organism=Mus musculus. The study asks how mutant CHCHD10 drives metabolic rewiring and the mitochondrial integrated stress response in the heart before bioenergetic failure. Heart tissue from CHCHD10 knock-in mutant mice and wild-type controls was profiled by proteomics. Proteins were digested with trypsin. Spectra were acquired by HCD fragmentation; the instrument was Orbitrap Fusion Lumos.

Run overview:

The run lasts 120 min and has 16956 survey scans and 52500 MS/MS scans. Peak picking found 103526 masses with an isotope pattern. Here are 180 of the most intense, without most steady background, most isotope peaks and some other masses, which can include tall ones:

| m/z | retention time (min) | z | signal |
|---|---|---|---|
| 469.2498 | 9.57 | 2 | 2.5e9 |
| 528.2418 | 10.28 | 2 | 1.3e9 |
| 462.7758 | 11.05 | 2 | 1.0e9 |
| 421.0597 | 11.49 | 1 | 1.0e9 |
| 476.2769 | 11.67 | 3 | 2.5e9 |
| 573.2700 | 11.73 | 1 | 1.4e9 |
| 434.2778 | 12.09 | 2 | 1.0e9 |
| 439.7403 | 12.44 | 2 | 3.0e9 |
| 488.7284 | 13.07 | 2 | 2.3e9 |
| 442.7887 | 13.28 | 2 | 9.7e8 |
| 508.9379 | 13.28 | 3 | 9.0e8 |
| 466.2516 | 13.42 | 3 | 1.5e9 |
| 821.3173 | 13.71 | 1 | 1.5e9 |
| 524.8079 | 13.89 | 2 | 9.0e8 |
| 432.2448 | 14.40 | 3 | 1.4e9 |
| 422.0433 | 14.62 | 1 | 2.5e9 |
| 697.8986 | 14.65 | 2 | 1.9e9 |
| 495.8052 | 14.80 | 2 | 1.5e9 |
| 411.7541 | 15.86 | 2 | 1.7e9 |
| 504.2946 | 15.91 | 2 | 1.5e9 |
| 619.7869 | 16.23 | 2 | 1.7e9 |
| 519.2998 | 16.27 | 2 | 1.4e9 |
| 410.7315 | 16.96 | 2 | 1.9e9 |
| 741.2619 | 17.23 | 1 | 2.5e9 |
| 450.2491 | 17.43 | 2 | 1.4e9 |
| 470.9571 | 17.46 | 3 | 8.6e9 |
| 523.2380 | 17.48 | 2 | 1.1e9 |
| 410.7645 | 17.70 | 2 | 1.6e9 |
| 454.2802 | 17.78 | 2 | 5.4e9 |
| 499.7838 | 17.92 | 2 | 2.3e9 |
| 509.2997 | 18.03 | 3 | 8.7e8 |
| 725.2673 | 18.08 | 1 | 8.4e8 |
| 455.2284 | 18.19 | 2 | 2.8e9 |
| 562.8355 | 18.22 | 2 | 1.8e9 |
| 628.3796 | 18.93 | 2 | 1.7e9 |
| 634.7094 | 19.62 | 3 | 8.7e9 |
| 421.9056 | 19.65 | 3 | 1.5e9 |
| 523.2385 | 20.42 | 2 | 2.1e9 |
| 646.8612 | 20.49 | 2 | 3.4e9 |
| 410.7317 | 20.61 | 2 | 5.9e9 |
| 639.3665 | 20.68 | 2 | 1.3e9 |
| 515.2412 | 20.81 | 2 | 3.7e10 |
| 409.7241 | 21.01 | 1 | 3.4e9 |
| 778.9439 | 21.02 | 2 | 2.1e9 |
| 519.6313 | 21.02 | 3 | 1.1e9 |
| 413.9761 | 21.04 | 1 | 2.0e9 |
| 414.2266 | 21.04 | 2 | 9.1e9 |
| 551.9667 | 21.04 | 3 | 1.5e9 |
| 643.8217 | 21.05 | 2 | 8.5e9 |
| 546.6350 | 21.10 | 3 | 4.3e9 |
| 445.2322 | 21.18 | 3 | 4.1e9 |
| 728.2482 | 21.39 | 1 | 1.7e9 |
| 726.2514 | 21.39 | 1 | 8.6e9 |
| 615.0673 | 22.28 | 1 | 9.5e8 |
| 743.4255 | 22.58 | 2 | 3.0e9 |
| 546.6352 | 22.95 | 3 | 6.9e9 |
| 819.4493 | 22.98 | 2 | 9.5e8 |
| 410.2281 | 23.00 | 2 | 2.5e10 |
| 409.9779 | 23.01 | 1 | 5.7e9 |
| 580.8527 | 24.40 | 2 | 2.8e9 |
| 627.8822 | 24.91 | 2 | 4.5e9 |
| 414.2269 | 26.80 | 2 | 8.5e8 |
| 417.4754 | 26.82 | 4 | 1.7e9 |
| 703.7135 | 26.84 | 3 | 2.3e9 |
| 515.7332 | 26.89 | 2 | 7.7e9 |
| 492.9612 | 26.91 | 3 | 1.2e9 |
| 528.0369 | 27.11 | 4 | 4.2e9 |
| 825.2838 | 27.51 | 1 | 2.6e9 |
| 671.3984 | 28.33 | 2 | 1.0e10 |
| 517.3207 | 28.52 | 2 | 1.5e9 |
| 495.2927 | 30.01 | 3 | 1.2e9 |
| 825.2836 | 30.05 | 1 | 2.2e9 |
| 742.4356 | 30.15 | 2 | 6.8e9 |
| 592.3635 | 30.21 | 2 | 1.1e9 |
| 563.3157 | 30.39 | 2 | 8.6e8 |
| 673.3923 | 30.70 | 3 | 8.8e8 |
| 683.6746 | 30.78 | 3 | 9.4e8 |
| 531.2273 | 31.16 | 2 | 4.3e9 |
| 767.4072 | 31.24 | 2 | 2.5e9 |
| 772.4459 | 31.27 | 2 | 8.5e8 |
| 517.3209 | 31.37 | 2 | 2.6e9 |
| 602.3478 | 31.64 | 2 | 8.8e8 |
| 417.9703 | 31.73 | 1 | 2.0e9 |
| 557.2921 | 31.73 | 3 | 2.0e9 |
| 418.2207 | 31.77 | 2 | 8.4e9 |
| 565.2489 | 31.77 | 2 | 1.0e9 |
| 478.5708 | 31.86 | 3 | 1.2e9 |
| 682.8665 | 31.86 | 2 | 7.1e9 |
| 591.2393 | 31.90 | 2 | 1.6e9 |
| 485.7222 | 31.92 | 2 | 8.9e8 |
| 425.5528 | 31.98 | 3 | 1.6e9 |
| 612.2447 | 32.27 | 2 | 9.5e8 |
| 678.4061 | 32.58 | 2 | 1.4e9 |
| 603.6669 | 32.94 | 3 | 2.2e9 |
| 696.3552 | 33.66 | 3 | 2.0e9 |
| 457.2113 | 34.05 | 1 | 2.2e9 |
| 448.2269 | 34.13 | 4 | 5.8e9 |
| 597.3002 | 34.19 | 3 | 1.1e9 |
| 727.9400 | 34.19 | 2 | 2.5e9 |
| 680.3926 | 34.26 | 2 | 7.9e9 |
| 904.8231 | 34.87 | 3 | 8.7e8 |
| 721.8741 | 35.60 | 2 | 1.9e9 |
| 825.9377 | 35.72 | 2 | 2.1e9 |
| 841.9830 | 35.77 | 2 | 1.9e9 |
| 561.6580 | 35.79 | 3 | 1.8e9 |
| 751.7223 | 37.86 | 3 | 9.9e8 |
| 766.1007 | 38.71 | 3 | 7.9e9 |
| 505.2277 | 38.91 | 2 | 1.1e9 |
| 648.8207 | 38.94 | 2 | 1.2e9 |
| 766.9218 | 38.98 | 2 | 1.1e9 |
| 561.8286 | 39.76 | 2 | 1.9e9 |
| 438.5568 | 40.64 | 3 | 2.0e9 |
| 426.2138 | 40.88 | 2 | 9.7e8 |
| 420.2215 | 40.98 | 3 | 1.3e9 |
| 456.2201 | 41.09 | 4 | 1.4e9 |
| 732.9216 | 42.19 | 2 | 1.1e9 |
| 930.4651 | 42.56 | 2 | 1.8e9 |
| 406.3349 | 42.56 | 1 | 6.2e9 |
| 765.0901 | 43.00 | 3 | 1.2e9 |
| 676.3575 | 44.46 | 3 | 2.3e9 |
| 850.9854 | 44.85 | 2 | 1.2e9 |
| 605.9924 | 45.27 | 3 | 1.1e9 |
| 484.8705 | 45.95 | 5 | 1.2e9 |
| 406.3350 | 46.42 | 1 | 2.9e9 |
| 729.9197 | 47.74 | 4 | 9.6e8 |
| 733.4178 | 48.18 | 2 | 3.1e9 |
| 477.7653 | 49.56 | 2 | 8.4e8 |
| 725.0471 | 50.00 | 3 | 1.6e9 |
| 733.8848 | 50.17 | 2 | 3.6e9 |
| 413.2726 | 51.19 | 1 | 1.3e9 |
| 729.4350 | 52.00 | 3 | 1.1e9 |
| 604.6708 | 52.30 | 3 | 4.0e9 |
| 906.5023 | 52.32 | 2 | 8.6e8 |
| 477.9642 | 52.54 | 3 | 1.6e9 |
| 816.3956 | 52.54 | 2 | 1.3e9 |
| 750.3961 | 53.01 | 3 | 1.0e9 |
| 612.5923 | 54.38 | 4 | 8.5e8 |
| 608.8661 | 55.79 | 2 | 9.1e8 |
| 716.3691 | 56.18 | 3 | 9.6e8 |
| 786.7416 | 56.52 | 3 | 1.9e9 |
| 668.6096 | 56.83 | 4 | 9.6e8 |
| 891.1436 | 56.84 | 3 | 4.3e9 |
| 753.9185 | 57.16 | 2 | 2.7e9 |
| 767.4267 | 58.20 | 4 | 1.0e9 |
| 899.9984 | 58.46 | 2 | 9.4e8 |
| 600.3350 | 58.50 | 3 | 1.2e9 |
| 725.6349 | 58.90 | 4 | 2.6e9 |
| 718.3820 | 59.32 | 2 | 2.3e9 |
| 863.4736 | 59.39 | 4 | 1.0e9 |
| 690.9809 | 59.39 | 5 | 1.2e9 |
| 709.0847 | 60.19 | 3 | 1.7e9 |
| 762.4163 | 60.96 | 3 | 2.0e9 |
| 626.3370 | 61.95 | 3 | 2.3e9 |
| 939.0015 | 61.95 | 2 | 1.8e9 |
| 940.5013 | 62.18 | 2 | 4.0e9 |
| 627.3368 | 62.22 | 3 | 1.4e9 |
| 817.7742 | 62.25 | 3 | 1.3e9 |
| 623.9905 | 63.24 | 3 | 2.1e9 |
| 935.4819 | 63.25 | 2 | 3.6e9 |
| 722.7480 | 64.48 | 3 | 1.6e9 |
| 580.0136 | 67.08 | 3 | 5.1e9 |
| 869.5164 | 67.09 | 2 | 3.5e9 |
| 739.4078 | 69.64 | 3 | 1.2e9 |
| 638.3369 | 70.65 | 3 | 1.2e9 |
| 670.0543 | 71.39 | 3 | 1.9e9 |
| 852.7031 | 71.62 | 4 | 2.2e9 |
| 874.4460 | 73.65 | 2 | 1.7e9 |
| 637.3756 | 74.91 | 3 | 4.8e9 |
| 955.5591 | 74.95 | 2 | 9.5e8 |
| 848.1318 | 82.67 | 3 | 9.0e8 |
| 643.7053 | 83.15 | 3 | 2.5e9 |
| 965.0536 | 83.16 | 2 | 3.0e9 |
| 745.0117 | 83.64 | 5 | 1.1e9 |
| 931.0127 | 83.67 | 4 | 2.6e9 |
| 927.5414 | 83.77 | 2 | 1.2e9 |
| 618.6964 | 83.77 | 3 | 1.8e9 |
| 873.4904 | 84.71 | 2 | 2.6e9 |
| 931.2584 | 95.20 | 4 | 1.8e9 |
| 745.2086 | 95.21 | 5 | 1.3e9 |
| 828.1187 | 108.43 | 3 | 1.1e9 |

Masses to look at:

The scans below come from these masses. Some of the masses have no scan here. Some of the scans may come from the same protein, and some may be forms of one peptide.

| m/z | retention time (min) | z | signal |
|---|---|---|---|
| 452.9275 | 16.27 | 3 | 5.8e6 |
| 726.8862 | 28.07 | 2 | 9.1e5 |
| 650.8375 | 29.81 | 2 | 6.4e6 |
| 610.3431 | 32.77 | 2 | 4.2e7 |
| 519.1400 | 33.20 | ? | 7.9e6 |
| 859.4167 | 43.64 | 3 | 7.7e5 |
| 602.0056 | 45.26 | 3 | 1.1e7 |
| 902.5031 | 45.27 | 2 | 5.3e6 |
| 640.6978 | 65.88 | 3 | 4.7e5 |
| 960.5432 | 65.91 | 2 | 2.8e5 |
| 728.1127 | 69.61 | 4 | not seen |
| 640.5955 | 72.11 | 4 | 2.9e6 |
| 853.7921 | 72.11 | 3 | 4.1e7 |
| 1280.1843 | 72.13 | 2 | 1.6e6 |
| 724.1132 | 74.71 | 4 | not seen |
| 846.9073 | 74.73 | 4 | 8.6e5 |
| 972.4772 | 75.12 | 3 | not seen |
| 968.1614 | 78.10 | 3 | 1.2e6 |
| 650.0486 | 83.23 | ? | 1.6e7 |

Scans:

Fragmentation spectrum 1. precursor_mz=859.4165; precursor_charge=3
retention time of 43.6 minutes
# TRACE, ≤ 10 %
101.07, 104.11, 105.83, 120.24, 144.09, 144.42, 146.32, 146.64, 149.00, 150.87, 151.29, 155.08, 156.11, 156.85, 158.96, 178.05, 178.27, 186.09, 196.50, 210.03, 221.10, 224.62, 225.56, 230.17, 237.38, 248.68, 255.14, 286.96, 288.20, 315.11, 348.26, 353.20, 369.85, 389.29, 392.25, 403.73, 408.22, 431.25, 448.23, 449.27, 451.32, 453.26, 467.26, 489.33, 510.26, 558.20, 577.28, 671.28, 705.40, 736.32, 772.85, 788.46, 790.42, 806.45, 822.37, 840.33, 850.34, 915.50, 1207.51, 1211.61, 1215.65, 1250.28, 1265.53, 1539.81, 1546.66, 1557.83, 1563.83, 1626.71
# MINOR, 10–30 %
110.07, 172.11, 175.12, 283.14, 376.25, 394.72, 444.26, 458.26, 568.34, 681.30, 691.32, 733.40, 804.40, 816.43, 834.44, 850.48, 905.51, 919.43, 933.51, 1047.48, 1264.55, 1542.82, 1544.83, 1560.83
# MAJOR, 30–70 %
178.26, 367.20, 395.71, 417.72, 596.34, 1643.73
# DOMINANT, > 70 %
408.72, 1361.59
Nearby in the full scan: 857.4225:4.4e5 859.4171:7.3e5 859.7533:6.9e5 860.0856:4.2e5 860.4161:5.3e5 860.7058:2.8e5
Annotated peaks: 175.12 y_1+ | 288.20 y_2+ | 448.23 y_3+ | 224.62 y_3++ | 577.28 y_4+ | 691.32 y_5+ | 804.40 y_6+ | 919.43 y_7+ | 1047.48 y_8+ | 1207.51 y_9+ | 1264.55 y_10+ | 1361.59 y_11+ | 681.30 y_11++ | 1546.66 y_13+ | 1643.73 y_14+ | 822.37 y_14++ | 392.25 b_1+ | 449.27 b_2+ | 596.34 b_3+ | 733.40 b_4+ | 367.20 b_4++ | 834.44 b_5+ | 417.72 b_5++ | 933.51 b_6+ | 467.26 b_6++ | 1215.65 b_9+ | 736.32 y_12-H2O++ | 1626.71 y_14-NH3+ | 816.43 b_5-H2O+ | 408.72 b_5-H2O++ | 915.50 b_6-H2O+ | 458.26 b_6-H2O++ | 568.34 a_3+ | 705.40 a_4+ | 806.45 a_5+ | 905.51 a_6+ | 155.08 internal PG | 186.09 internal GQ | 283.14 internal PGQ | 315.11 internal PGC(+57.02) | 558.20 internal PGC(+57.02)QD | 671.28 internal PGC(+57.02)QDI | 101.07 Imm-Q | 110.07 Imm-H
First choice: (+304.21)-SGFHTVPGQPGC(+57.02)QDINEC(+57.02)LR
Reliability: confident

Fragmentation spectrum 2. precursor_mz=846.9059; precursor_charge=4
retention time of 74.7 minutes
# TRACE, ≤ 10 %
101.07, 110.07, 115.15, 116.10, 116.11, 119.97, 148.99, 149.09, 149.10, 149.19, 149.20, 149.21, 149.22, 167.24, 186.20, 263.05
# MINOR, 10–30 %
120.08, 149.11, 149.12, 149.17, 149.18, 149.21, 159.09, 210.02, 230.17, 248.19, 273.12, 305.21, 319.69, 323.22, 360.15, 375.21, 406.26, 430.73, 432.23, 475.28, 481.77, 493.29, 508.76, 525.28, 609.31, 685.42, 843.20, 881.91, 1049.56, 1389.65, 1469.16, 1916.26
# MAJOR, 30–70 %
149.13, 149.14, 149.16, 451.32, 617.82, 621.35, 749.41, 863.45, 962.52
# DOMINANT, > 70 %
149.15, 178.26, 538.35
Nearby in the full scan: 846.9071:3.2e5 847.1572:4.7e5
Annotated peaks: 451.32 y_1+ | 538.35 y_2+ | 685.42 y_3+ | 406.26 b_1+ | 493.29 b_2+ | 621.35 b_3+ | 749.41 b_4+ | 863.45 b_5+ | 962.52 b_6+ | 1049.56 b_7+ | 475.28 b_2-H2O+ | 273.12 internal SNA | 360.15 internal SNAS | 101.07 Imm-Q | 120.08 Imm-F | 159.09 Imm-W | 305.21 cleaved tag
First choice: (+304.21)-TSQQNVSNASEGSTWNPFDDDNFSK(+304.21) selected as M+1
Reliability: leaning
Not ruled out: (+304.21)-TSQQNVSNASEGSTWNPFDDDN(+0.98)FSK(+304.21) (doubtful)

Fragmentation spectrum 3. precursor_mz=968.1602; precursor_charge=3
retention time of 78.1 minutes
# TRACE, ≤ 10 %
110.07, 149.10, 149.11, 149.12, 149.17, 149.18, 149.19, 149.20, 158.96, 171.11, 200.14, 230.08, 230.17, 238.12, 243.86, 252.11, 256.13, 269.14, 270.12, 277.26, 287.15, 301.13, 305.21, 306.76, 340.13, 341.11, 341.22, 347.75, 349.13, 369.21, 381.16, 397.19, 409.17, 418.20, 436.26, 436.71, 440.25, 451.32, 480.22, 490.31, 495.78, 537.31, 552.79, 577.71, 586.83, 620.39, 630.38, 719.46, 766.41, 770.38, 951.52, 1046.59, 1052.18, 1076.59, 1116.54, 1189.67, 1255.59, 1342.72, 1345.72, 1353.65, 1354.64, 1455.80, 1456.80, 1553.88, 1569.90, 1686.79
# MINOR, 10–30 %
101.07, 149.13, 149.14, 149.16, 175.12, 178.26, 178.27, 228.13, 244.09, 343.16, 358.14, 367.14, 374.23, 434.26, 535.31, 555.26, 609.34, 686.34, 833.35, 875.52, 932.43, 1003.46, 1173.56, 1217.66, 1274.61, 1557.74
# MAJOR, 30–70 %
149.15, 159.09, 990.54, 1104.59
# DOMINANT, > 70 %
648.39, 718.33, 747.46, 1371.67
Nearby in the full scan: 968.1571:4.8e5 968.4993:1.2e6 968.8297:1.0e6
Annotated peaks: 175.12 y_1+ | 418.20 y_3+ | 555.26 y_4+ | 718.33 y_5+ | 833.35 y_6+ | 932.43 y_7+ | 1003.46 y_8+ | 1116.54 y_9+ | 1173.56 y_10+ | 1274.61 y_11+ | 1371.67 y_12+ | 686.34 y_12++ | 1557.74 y_13+ | 434.26 b_1+ | 535.31 b_2+ | 648.39 b_3+ | 747.46 b_4+ | 875.52 b_5+ | 990.54 b_6+ | 1104.59 b_7+ | 1217.66 b_8+ | 1345.72 b_9+ | 1353.65 y_12-H2O+ | 1354.64 y_12-NH3+ | 770.38 y_13-H2O++ | 630.38 b_3-H2O+ | 620.39 a_3+ | 719.46 a_4+ | 1076.59 a_7+ | 171.11 internal GL | 200.14 internal VQ-CO | 228.13 internal VQ | 230.08 internal DN | 238.12 internal PTG-H2O | 244.09 internal QD | 252.11 internal HN | 256.13 internal PTG | 301.13 internal YH | 341.22 internal LVQ | 343.16 internal VQD | 358.14 internal QDN | 369.21 internal PTGL | 440.25 internal PTGLA | 101.07 Imm-Q | 110.07 Imm-H | 159.09 Imm-W | 305.21 cleaved tag
First choice: (+304.21)-ETLVQDNIQWPTGLAVDYHNER
Reliability: confident

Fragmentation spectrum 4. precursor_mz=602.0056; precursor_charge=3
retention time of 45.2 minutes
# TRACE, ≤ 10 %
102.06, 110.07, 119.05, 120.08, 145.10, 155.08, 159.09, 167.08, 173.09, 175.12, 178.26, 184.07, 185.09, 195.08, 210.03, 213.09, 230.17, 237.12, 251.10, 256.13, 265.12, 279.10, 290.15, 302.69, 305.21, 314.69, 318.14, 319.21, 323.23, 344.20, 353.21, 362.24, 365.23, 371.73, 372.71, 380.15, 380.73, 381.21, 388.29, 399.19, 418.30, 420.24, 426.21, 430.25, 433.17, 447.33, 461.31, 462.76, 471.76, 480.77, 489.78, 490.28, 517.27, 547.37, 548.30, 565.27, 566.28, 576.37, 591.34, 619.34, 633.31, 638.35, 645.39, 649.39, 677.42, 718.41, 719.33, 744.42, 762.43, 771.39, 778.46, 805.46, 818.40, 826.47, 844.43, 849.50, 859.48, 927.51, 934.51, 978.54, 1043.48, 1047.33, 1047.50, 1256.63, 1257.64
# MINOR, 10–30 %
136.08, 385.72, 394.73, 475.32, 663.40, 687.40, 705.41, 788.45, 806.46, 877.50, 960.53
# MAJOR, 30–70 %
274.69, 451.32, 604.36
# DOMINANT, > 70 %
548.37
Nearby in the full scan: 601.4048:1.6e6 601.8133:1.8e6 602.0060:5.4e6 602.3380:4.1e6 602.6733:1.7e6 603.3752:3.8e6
Annotated peaks: 451.32 y_1+ | 548.37 y_2+ | 274.69 y_2++ | 663.40 y_3+ | 826.47 y_4+ | 927.51 y_5+ | 362.24 b_1+ | 475.32 b_2+ | 604.36 b_3+ | 705.41 b_4+ | 806.46 b_5+ | 877.50 b_6+ | 978.54 b_7+ | 1256.63 b_9+ | 645.39 y_3-H2O+ | 687.40 b_4-H2O+ | 788.45 b_5-H2O+ | 859.48 b_6-H2O+ | 960.53 b_7-H2O+ | 447.33 a_2+ | 576.37 a_3+ | 677.42 a_4+ | 778.46 a_5+ | 849.50 a_6+ | 145.10 internal TA-CO | 155.08 internal TA-H2O | 173.09 internal TA | 185.09 internal DP-CO | 213.09 internal DP | 237.12 internal TY-CO | 251.10 internal YD-CO | 265.12 internal TY | 279.10 internal YD | 380.15 internal TYD | 102.06 Imm-E | 136.08 Imm-Y | 305.21 cleaved tag | 1257.64 b_9+ M+1
First choice: (+304.21)-GLETTATYDPK(+304.21)
Reliability: confident

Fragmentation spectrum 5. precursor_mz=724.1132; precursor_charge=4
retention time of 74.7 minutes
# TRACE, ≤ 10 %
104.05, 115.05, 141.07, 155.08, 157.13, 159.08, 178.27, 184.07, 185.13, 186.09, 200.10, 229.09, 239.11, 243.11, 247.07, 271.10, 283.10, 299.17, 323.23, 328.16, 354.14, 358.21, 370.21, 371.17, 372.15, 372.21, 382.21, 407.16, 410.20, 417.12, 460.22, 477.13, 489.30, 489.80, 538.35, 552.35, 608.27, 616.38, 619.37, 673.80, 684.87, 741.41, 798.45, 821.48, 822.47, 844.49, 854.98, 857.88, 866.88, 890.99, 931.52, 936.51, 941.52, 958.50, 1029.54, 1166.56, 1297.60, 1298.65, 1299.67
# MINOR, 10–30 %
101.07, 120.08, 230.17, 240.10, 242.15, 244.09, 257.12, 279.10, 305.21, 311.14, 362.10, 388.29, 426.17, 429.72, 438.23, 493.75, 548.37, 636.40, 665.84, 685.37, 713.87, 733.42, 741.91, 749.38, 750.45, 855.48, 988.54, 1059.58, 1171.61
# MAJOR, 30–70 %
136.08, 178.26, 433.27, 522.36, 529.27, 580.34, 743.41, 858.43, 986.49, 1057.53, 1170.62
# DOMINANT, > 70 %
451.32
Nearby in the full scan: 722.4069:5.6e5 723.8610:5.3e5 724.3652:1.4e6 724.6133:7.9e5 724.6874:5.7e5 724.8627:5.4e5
Annotated peaks: 451.32 y_1+ | 522.36 y_2+ | 636.40 y_3+ | 750.45 y_4+ | 821.48 y_5+ | 936.51 y_6+ | 1166.56 y_8+ | 1297.60 y_9+ | 433.27 b_1+ | 580.34 b_2+ | 743.41 b_3+ | 858.43 b_4+ | 986.49 b_5+ | 1057.53 b_6+ | 1170.62 b_7+ | 619.37 y_3-NH3+ | 733.42 y_4-NH3+ | 552.35 a_2+ | 958.50 a_5+ | 157.13 internal AL-CO | 185.13 internal AL | 186.09 internal AN | 200.10 internal QA | 229.09 internal NN | 242.15 internal LQ | 244.09 internal DQ | 247.07 internal MD | 257.12 internal QQ | 279.10 internal YD | 299.17 internal QAV | 328.16 internal QQA | 362.10 internal MDD | 370.21 internal LQQ | 407.16 internal YDQ | 417.12 internal DDDA | 426.17 internal FYD | 477.13 internal MDDD | 101.07 Imm-Q | 104.05 Imm-M | 120.08 Imm-F | 136.08 Imm-Y | 305.21 cleaved tag
First choice: (+304.21)-QFYDQALQQAVMDDDANNAK(+304.21)
Reliability: confident

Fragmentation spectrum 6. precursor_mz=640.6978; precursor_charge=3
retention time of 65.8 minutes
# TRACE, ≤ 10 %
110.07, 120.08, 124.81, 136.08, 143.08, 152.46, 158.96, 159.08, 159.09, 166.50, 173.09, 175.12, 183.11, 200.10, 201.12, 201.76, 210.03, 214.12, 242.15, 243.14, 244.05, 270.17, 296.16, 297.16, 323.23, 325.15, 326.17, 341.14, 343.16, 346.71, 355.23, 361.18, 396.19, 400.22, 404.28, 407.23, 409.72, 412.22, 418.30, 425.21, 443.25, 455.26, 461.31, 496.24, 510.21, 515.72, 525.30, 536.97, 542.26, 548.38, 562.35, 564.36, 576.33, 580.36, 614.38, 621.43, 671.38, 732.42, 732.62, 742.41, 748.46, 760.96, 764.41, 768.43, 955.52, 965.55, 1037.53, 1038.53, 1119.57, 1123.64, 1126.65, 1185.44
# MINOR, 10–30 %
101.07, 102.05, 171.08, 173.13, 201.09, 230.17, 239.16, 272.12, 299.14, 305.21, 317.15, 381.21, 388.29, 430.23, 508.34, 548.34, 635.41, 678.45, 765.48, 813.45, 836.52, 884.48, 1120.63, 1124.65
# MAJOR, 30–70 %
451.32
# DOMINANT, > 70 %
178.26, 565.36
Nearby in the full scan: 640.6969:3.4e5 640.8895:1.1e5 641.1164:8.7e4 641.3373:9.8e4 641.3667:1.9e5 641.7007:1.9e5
Annotated peaks: 451.32 y_1+ | 565.36 y_2+ | 678.45 y_3+ | 765.48 y_4+ | 836.52 y_5+ | 965.55 y_6+ | 317.15 b_3+ | 430.23 b_4+ | 671.38 b_6+ | 742.41 b_7+ | 813.45 b_8+ | 884.48 b_9+ | 955.52 b_10+ | 548.34 y_2-NH3+ | 748.46 y_4-NH3+ | 171.08 b_2-H2O+ | 299.14 b_3-H2O+ | 412.22 b_4-H2O+ | 525.30 b_5-H2O+ | 214.12 internal AAA | 272.12 internal AAE | 343.16 internal AAAE | 355.23 internal QLL | 101.07 Imm-Q | 102.05 Imm-E | 305.21 cleaved tag
First choice: STQLLQAAAAEASLNK(+304.21)
Reliability: confident

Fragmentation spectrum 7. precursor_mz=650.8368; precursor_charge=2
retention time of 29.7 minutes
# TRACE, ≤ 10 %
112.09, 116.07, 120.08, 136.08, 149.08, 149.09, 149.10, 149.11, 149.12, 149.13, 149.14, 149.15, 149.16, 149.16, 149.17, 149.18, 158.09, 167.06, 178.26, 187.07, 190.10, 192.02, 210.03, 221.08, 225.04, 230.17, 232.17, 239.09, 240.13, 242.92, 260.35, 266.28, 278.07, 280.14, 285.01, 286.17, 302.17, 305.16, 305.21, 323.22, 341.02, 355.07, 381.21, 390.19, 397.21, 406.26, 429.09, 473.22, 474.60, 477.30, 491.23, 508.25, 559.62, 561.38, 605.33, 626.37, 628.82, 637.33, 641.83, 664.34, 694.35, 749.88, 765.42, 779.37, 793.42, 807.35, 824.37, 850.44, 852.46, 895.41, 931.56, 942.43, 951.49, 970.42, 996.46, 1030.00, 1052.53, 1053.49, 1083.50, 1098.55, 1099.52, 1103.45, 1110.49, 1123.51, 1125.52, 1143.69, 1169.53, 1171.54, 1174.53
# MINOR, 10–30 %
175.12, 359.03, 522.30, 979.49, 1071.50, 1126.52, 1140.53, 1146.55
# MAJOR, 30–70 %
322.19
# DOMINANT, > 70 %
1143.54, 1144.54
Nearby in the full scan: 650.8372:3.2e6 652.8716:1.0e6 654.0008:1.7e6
Annotated peaks: 175.12 y_1+ | 322.19 y_2+ | 508.25 y_4+ | 664.34 y_6+ | 824.37 y_7+ | 895.41 y_8+ | 406.26 b_1+ | 477.30 b_2+ | 637.33 b_3+ | 694.35 b_4+ | 793.42 b_5+ | 850.44 b_6+ | 979.49 b_7+ | 158.09 y_1-NH3+ | 305.16 y_2-NH3+ | 491.23 y_4-NH3+ | 807.35 y_7-NH3+ | 765.42 a_5+ | 951.49 a_7+ | 641.83 precursor-H2O++ | 112.09 Imm-R-NH3 | 120.08 Imm-F | 305.21 cleaved tag
First choice: (+304.21)-TAC(+57.02)GVGEFR
Reliability: confident

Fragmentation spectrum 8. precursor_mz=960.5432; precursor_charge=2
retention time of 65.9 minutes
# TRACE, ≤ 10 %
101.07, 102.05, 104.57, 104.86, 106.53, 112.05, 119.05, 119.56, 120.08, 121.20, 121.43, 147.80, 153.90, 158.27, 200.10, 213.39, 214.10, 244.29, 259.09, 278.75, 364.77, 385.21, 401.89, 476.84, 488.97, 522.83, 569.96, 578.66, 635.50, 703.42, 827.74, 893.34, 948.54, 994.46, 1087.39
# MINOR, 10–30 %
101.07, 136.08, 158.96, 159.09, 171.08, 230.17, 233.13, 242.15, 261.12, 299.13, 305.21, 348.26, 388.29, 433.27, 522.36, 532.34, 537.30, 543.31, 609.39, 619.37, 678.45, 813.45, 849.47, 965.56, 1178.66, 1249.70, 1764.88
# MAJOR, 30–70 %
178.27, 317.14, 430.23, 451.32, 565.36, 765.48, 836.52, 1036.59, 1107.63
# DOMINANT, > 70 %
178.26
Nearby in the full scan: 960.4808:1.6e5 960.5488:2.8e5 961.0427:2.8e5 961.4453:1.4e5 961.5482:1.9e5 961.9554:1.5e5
Same neutral mass as scan 6, in a different charge state and at about the same time. The peaks in common include scan 6's b_4+, b_8+, y_1+, y_2+, y_3+, y_4+, y_5+ and y_6+.
Annotated peaks: 451.32 y_1+ | 565.36 y_2+ | 678.45 y_3+ | 765.48 y_4+ | 836.52 y_5+ | 965.56 y_6+ | 1036.59 y_7+ | 1107.63 y_8+ | 1178.66 y_9+ | 1249.70 y_10+ | 317.14 b_3+ | 430.23 b_4+ | 543.31 b_5+ | 813.45 b_8+ | 948.54 y_6-NH3+ | 171.08 b_2-H2O+ | 299.13 b_3-H2O+ | 200.10 internal QA | 242.15 internal QL | 101.07 Imm-Q | 102.05 Imm-E | 305.21 cleaved tag
First choice: STQLLQAAAAEASLNK(+304.21)
Reliability: confident

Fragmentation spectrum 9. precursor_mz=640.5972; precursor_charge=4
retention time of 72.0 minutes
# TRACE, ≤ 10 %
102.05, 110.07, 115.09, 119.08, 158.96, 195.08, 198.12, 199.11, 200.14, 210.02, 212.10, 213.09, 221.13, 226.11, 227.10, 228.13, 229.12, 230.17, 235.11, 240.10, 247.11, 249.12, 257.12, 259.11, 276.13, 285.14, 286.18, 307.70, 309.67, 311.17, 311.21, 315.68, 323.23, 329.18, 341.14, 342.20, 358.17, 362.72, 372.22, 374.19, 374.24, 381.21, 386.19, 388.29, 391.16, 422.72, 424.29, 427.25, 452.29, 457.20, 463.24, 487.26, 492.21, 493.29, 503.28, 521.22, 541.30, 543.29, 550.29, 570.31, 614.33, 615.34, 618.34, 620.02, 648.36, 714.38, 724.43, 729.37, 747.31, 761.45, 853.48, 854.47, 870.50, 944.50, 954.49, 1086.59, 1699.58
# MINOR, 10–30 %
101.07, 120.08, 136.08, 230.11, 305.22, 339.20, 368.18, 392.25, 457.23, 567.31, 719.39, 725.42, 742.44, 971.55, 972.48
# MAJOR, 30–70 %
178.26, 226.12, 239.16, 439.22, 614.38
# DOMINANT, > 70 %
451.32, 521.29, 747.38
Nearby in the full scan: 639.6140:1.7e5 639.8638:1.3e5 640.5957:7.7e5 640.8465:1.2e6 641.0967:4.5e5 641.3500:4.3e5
Annotated peaks: 451.32 y_1+ | 614.38 y_2+ | 307.70 y_2++ | 742.44 y_3+ | 870.50 y_4+ | 971.55 y_5+ | 392.25 b_1+ | 521.29 b_2+ | 618.34 b_3+ | 747.38 b_4+ | 724.43 y_3-H2O+ | 725.42 y_3-NH3+ | 853.48 y_4-NH3+ | 541.30 y_6-H2O++ | 503.28 b_2-H2O+ | 729.37 b_4-H2O+ | 954.49 b_6-H2O+ | 493.29 a_2+ | 719.39 a_4+ | 198.12 internal PQ-CO | 199.11 internal EP-CO | 212.10 internal QT-H2O | 226.12 internal PQ | 227.10 internal EP | 229.12 internal LD | 230.11 internal QT | 257.12 internal QQ | 276.13 internal FQ | 339.20 internal PQI | 342.20 internal ILD | 358.17 internal QTQ | 391.16 internal DFQ | 452.29 internal PQIL | 492.21 internal DFQT | 567.31 internal PQILD | 714.38 internal PQILDF | 101.07 Imm-Q | 102.05 Imm-E | 120.08 Imm-F | 136.08 Imm-Y | 305.22 cleaved tag
First choice: (+304.21)-SEPEPQILDFQTQQYK(+304.21)
Reliability: confident

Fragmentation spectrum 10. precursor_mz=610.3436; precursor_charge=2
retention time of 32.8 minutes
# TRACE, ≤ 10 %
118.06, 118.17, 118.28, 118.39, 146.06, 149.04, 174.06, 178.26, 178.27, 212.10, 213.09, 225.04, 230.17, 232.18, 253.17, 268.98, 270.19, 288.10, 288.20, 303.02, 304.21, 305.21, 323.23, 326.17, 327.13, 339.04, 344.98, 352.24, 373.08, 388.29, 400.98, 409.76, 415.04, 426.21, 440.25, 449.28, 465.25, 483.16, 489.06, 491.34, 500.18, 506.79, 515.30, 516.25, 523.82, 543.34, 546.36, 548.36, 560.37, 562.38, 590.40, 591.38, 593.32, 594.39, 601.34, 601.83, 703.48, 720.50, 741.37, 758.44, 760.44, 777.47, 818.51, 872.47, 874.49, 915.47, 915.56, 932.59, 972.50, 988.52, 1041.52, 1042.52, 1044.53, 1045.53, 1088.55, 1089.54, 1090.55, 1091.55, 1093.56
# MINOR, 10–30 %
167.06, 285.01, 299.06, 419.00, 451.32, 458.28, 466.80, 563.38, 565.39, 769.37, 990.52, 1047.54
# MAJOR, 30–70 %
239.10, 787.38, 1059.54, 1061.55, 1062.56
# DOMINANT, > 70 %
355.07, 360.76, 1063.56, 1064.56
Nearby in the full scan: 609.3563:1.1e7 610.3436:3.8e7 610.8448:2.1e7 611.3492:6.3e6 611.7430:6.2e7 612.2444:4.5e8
Annotated peaks: 451.32 y_1+ | 720.50 y_3+ | 932.59 y_5+ | 466.80 y_5++ | 523.82 y_6++ | 174.06 b_1+ | 288.10 b_2+ | 500.18 b_4+ | 769.37 b_6+ | 590.40 y_2-NH3+ | 703.48 y_3-NH3+ | 818.51 y_4-NH3+ | 409.76 y_4-NH3++ | 915.56 y_5-NH3+ | 458.28 y_5-NH3++ | 515.30 y_6-NH3++ | 483.16 b_4-NH3+ | 146.06 a_1+ | 741.37 a_6+ | 601.34 precursor-H2O++ | 601.83 precursor-NH3++ | 305.21 cleaved tag
First choice: (+42.01)-MNPDLRK(+304.21)
Reliability: fairly confident

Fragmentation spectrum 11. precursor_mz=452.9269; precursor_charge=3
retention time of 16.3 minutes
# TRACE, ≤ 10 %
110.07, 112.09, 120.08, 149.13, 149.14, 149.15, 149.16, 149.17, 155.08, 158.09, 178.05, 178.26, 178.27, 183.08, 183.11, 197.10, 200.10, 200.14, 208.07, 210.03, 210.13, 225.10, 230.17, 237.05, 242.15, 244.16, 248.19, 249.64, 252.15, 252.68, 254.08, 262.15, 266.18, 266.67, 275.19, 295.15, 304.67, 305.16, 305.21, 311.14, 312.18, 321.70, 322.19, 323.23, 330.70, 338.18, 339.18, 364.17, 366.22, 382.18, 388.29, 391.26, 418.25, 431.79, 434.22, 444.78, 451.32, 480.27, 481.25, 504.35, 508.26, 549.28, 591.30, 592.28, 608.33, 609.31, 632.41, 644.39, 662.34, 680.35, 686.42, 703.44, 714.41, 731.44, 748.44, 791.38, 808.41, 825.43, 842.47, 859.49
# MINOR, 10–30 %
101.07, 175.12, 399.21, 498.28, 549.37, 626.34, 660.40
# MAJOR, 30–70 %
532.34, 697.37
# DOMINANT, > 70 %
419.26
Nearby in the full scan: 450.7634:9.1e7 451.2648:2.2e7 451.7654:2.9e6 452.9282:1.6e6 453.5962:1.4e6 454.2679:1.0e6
Annotated peaks: 175.12 y_1+ | 312.18 y_2+ | 399.21 y_3+ | 498.28 y_4+ | 249.64 y_4++ | 626.34 y_5+ | 697.37 y_6+ | 825.43 y_7+ | 419.26 b_1+ | 532.34 b_2+ | 660.40 b_3+ | 731.44 b_4+ | 859.49 b_5+ | 158.09 y_1-NH3+ | 295.15 y_2-NH3+ | 382.18 y_3-NH3+ | 480.27 y_4-H2O+ | 481.25 y_4-NH3+ | 608.33 y_5-H2O+ | 609.31 y_5-NH3+ | 304.67 y_5-H2O++ | 305.16 y_5-NH3++ | 680.35 y_6-NH3+ | 808.41 y_7-NH3+ | 714.41 b_4-NH3+ | 842.47 b_5-NH3+ | 391.26 a_1+ | 504.35 a_2+ | 632.41 a_3+ | 703.44 a_4+ | 197.10 internal SH-CO | 200.10 internal QA | 225.10 internal SH | 242.15 internal LQ | 101.07 Imm-Q | 110.07 Imm-H | 112.09 Imm-R-NH3 | 305.21 cleaved tag
First choice: (+304.21)-NLQAQVSHR
Reliability: confident

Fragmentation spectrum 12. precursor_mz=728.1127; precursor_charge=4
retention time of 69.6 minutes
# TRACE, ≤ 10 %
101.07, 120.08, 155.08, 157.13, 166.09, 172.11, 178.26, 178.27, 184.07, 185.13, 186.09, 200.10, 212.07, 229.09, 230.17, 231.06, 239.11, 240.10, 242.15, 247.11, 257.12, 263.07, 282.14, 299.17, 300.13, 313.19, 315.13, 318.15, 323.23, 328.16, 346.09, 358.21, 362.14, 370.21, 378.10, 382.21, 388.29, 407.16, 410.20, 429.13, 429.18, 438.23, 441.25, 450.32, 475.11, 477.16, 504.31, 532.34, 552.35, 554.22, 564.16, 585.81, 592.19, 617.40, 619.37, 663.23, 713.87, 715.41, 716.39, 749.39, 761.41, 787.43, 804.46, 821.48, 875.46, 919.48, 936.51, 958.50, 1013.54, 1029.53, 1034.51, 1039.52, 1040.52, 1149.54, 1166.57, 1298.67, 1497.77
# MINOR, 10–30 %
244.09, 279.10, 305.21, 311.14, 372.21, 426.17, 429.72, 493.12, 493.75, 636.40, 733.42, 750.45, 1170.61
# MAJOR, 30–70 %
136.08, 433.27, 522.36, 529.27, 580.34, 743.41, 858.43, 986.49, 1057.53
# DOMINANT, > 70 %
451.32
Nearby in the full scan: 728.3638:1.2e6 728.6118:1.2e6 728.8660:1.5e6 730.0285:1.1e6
Compared with scan 5, the neutral mass is about 16.00 Da heavier. Recurring here: scan 5's b_7+, y_1+, y_2+, y_3+, y_4+, y_5+, y_6+ and y_8+.
Annotated peaks: 451.32 y_1+ | 522.36 y_2+ | 636.40 y_3+ | 750.45 y_4+ | 821.48 y_5+ | 936.51 y_6+ | 1166.57 y_8+ | 433.27 b_1+ | 580.34 b_2+ | 743.41 b_3+ | 858.43 b_4+ | 986.49 b_5+ | 1057.53 b_6+ | 1170.61 b_7+ | 1298.67 b_8+ | 1497.77 b_10+ | 619.37 y_3-NH3+ | 733.42 y_4-NH3+ | 804.46 y_5-NH3+ | 919.48 y_6-NH3+ | 1034.51 y_7-NH3+ | 1149.54 y_8-NH3+ | 1039.52 b_6-H2O+ | 552.35 a_2+ | 715.41 a_3+ | 958.50 a_5+ | 1029.53 a_6+ | 157.13 internal AL-CO | 172.11 internal QA-CO | 185.13 internal AL | 186.09 internal AN | 200.10 internal QA | 229.09 internal NN | 231.06 internal DD | 242.15 internal LQ | 244.09 internal DQ | 247.11 internal VM(+15.99) | 257.12 internal QQ | 263.07 internal M(+15.99)D | 279.10 internal YD | 299.17 internal QAV | 300.13 internal ANN | 313.19 internal QAL | 315.13 internal DQA | 318.15 internal AVM(+15.99) | 328.16 internal QQA | 346.09 internal DDD | 362.14 internal VM(+15.99)D | 370.21 internal LQQ | 378.10 internal M(+15.99)DD | 407.16 internal YDQ | 426.17 internal FYD | 441.25 internal QALQ | 477.16 internal VM(+15.99)DD | 493.12 internal M(+15.99)DDD | 554.22 internal FYDQ | 101.07 Imm-Q | 120.08 Imm-F | 136.08 Imm-Y | 305.21 cleaved tag
First choice: (+304.21)-QFYDQALQQAVM(+15.99)DDDANNAK(+304.21)
Reliability: confident

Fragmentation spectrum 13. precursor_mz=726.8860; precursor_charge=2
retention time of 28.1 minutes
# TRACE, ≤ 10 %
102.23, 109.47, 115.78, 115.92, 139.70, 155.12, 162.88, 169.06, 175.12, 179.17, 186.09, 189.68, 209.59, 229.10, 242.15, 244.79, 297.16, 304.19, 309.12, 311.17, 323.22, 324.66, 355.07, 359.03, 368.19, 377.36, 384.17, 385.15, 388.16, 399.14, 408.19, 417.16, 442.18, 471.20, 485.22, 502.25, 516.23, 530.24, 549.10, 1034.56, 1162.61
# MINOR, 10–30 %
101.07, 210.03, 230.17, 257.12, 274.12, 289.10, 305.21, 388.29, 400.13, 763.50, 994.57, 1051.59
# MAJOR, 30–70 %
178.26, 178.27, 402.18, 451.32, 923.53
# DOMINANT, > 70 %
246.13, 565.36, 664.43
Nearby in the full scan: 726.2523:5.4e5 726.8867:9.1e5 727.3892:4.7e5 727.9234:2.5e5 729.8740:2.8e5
Annotated peaks: 451.32 y_1+ | 565.36 y_2+ | 664.43 y_3+ | 763.50 y_4+ | 923.53 y_5+ | 994.57 y_6+ | 1051.59 y_7+ | 274.12 b_2+ | 402.18 b_3+ | 530.24 b_5+ | 1034.56 y_7-NH3+ | 1162.61 y_8-NH3+ | 384.17 b_3-H2O+ | 385.15 b_3-NH3+ | 442.18 b_4-NH3+ | 246.13 a_2+ | 502.25 a_5+ | 186.09 internal QG | 242.15 internal LQ | 257.12 internal QGA | 289.10 internal GAC(+57.02) | 388.16 internal GAC(+57.02)V | 417.16 internal QGAC(+57.02) | 101.07 Imm-Q | 305.21 cleaved tag
First choice: C(+57.02)LQGAC(+57.02)VVNK(+304.21)
Reliability: confident

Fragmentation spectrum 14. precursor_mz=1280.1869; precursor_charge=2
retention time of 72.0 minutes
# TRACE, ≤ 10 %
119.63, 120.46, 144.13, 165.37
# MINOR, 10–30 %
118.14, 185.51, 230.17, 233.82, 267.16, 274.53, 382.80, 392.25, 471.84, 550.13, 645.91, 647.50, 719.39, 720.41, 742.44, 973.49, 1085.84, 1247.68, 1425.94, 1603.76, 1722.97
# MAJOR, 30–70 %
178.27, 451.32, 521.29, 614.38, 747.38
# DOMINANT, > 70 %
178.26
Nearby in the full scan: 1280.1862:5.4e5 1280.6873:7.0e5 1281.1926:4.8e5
The same neutral mass as scan 9, in a different charge state and at about the same time. The peaks in common include that scan's b_1+, b_2+, b_4+, y_1+, y_2+ and y_3+.
Annotated peaks: 451.32 y_1+ | 614.38 y_2+ | 742.44 y_3+ | 392.25 b_1+ | 521.29 b_2+ | 747.38 b_4+ | 719.39 a_4+
First choice: (+304.21)-SEPEPQILDFQTQQYK(+304.21)
Reliability: fairly confident

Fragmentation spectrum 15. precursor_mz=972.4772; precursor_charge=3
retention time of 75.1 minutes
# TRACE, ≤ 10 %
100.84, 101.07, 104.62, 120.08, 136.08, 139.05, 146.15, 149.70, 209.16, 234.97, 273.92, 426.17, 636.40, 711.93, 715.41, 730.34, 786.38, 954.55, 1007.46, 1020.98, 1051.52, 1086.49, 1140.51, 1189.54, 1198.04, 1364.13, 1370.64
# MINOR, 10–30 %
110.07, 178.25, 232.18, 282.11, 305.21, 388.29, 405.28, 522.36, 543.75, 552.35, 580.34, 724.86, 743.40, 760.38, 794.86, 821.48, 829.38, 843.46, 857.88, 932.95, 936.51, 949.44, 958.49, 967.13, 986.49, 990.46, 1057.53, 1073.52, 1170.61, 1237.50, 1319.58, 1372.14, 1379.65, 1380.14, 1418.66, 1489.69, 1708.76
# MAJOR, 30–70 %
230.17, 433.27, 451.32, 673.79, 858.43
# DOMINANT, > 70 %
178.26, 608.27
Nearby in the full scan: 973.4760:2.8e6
Compared with scan 5, the neutral mass is about 21.99 Da heavier. The peaks in common include scan 5's b_5+, b_6+, b_7+, y_1+, y_2+, y_3+, y_5+ and y_6+. Moved by the same mass: scan 5's y_9+ to 1319.58.
Annotated peaks: 451.32 y_1+ | 522.36 y_2+ | 636.40 y_3+ | 821.48 y_5+ | 936.51 y_6+ | 1051.52 y_7+ | 1319.58 y_9+ | 1418.66 y_10+ | 1489.69 y_11+ | 433.27 b_1+ | 580.34 b_2+ | 743.40 b_3+ | 858.43 b_4+ | 986.49 b_5+ | 1057.53 b_6+ | 1170.61 b_7+ | 1020.98 y_16-NH3++ | 405.28 a_1+ | 552.35 a_2+ | 715.41 a_3+ | 958.49 a_5+ | 426.17 internal FYD | 101.07 Imm-Q | 120.08 Imm-F | 136.08 Imm-Y | 305.21 cleaved tag
First choice: (+304.21)-QFYDQALQQAVMDDDANNAK(+304.21), carrying a sodium ion in place of a proton (+21.982 Da) at an undetermined site
Reliability: fairly confident

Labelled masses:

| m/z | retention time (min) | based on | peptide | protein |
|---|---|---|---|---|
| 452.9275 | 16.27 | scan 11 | (+304.21)-NLQAQVSHR | Acox1 |
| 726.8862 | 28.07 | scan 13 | C(+57.02)LQGAC(+57.02)VVNK(+304.21) | Lrp1 |
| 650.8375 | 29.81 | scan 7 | (+304.21)-TAC(+57.02)GVGEFR | Lrp1 |
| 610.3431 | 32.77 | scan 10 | (+42.01)-MNPDLRK(+304.21) | Acox1 |
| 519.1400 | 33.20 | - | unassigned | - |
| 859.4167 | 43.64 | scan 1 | (+304.21)-SGFHTVPGQPGC(+57.02)QDINEC(+57.02)LR | Lrp1 |
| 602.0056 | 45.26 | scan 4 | (+304.21)-GLETTATYDPK(+304.21) | Acox1 |
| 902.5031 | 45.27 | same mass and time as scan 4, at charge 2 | (+304.21)-GLETTATYDPK(+304.21) | Acox1 |
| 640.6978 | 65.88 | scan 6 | STQLLQAAAAEASLNK(+304.21) | Aak1 |
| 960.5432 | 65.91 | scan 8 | STQLLQAAAAEASLNK(+304.21) | Aak1 |
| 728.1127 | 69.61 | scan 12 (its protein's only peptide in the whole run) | (+304.21)-QFYDQALQQAVM(+15.99)DDDANNAK(+304.21) | Cd81 (rests on one peptide) |
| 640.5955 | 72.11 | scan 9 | (+304.21)-SEPEPQILDFQTQQYK(+304.21) | Acox1 |
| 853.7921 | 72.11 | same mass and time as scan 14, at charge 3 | (+304.21)-SEPEPQILDFQTQQYK(+304.21) | Acox1 |
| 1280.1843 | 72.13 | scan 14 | (+304.21)-SEPEPQILDFQTQQYK(+304.21) | Acox1 |
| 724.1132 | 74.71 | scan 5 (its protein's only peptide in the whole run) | (+304.21)-QFYDQALQQAVMDDDANNAK(+304.21) | Cd81 (rests on one peptide) |
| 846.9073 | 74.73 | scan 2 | (+304.21)-TSQQNVSNASEGSTWNPFDDDNFSK(+304.21) selected as M+1 (uncertain) | Aak1 |
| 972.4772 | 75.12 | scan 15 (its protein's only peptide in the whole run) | (+304.21)-QFYDQALQQAVMDDDANNAK(+304.21) with a sodium ion in place of a proton (+21.982 Da) (unlocalised) | Cd81 (rests on one peptide) |
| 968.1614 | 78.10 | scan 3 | (+304.21)-ETLVQDNIQWPTGLAVDYHNER | Lrp1 |
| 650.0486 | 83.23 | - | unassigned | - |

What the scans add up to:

- Scans 1, 3, 7 and 13: 4 peptides of Prolow-density lipoprotein receptor-related protein 1 (Lrp1, Q91ZX7). These scans cover residues 2604-2612, 3812-3831, 4038-4059 and 4348-4357 of its 4545 residues.
- Scans 2, 6 and 8: 2 peptides of AP2-associated protein kinase 1 (Aak1, Q3UHJ0). These scans cover residues 650-665 and 679-703 of its 959 residues.
- Scans 4, 9, 10, 11 and 14: 4 peptides of Peroxisomal acyl-coenzyme A oxidase 1 (Acox1, Q9R0H0). These scans cover residues 1-7, 149-159, 315-330 and 501-509 of its 661 residues.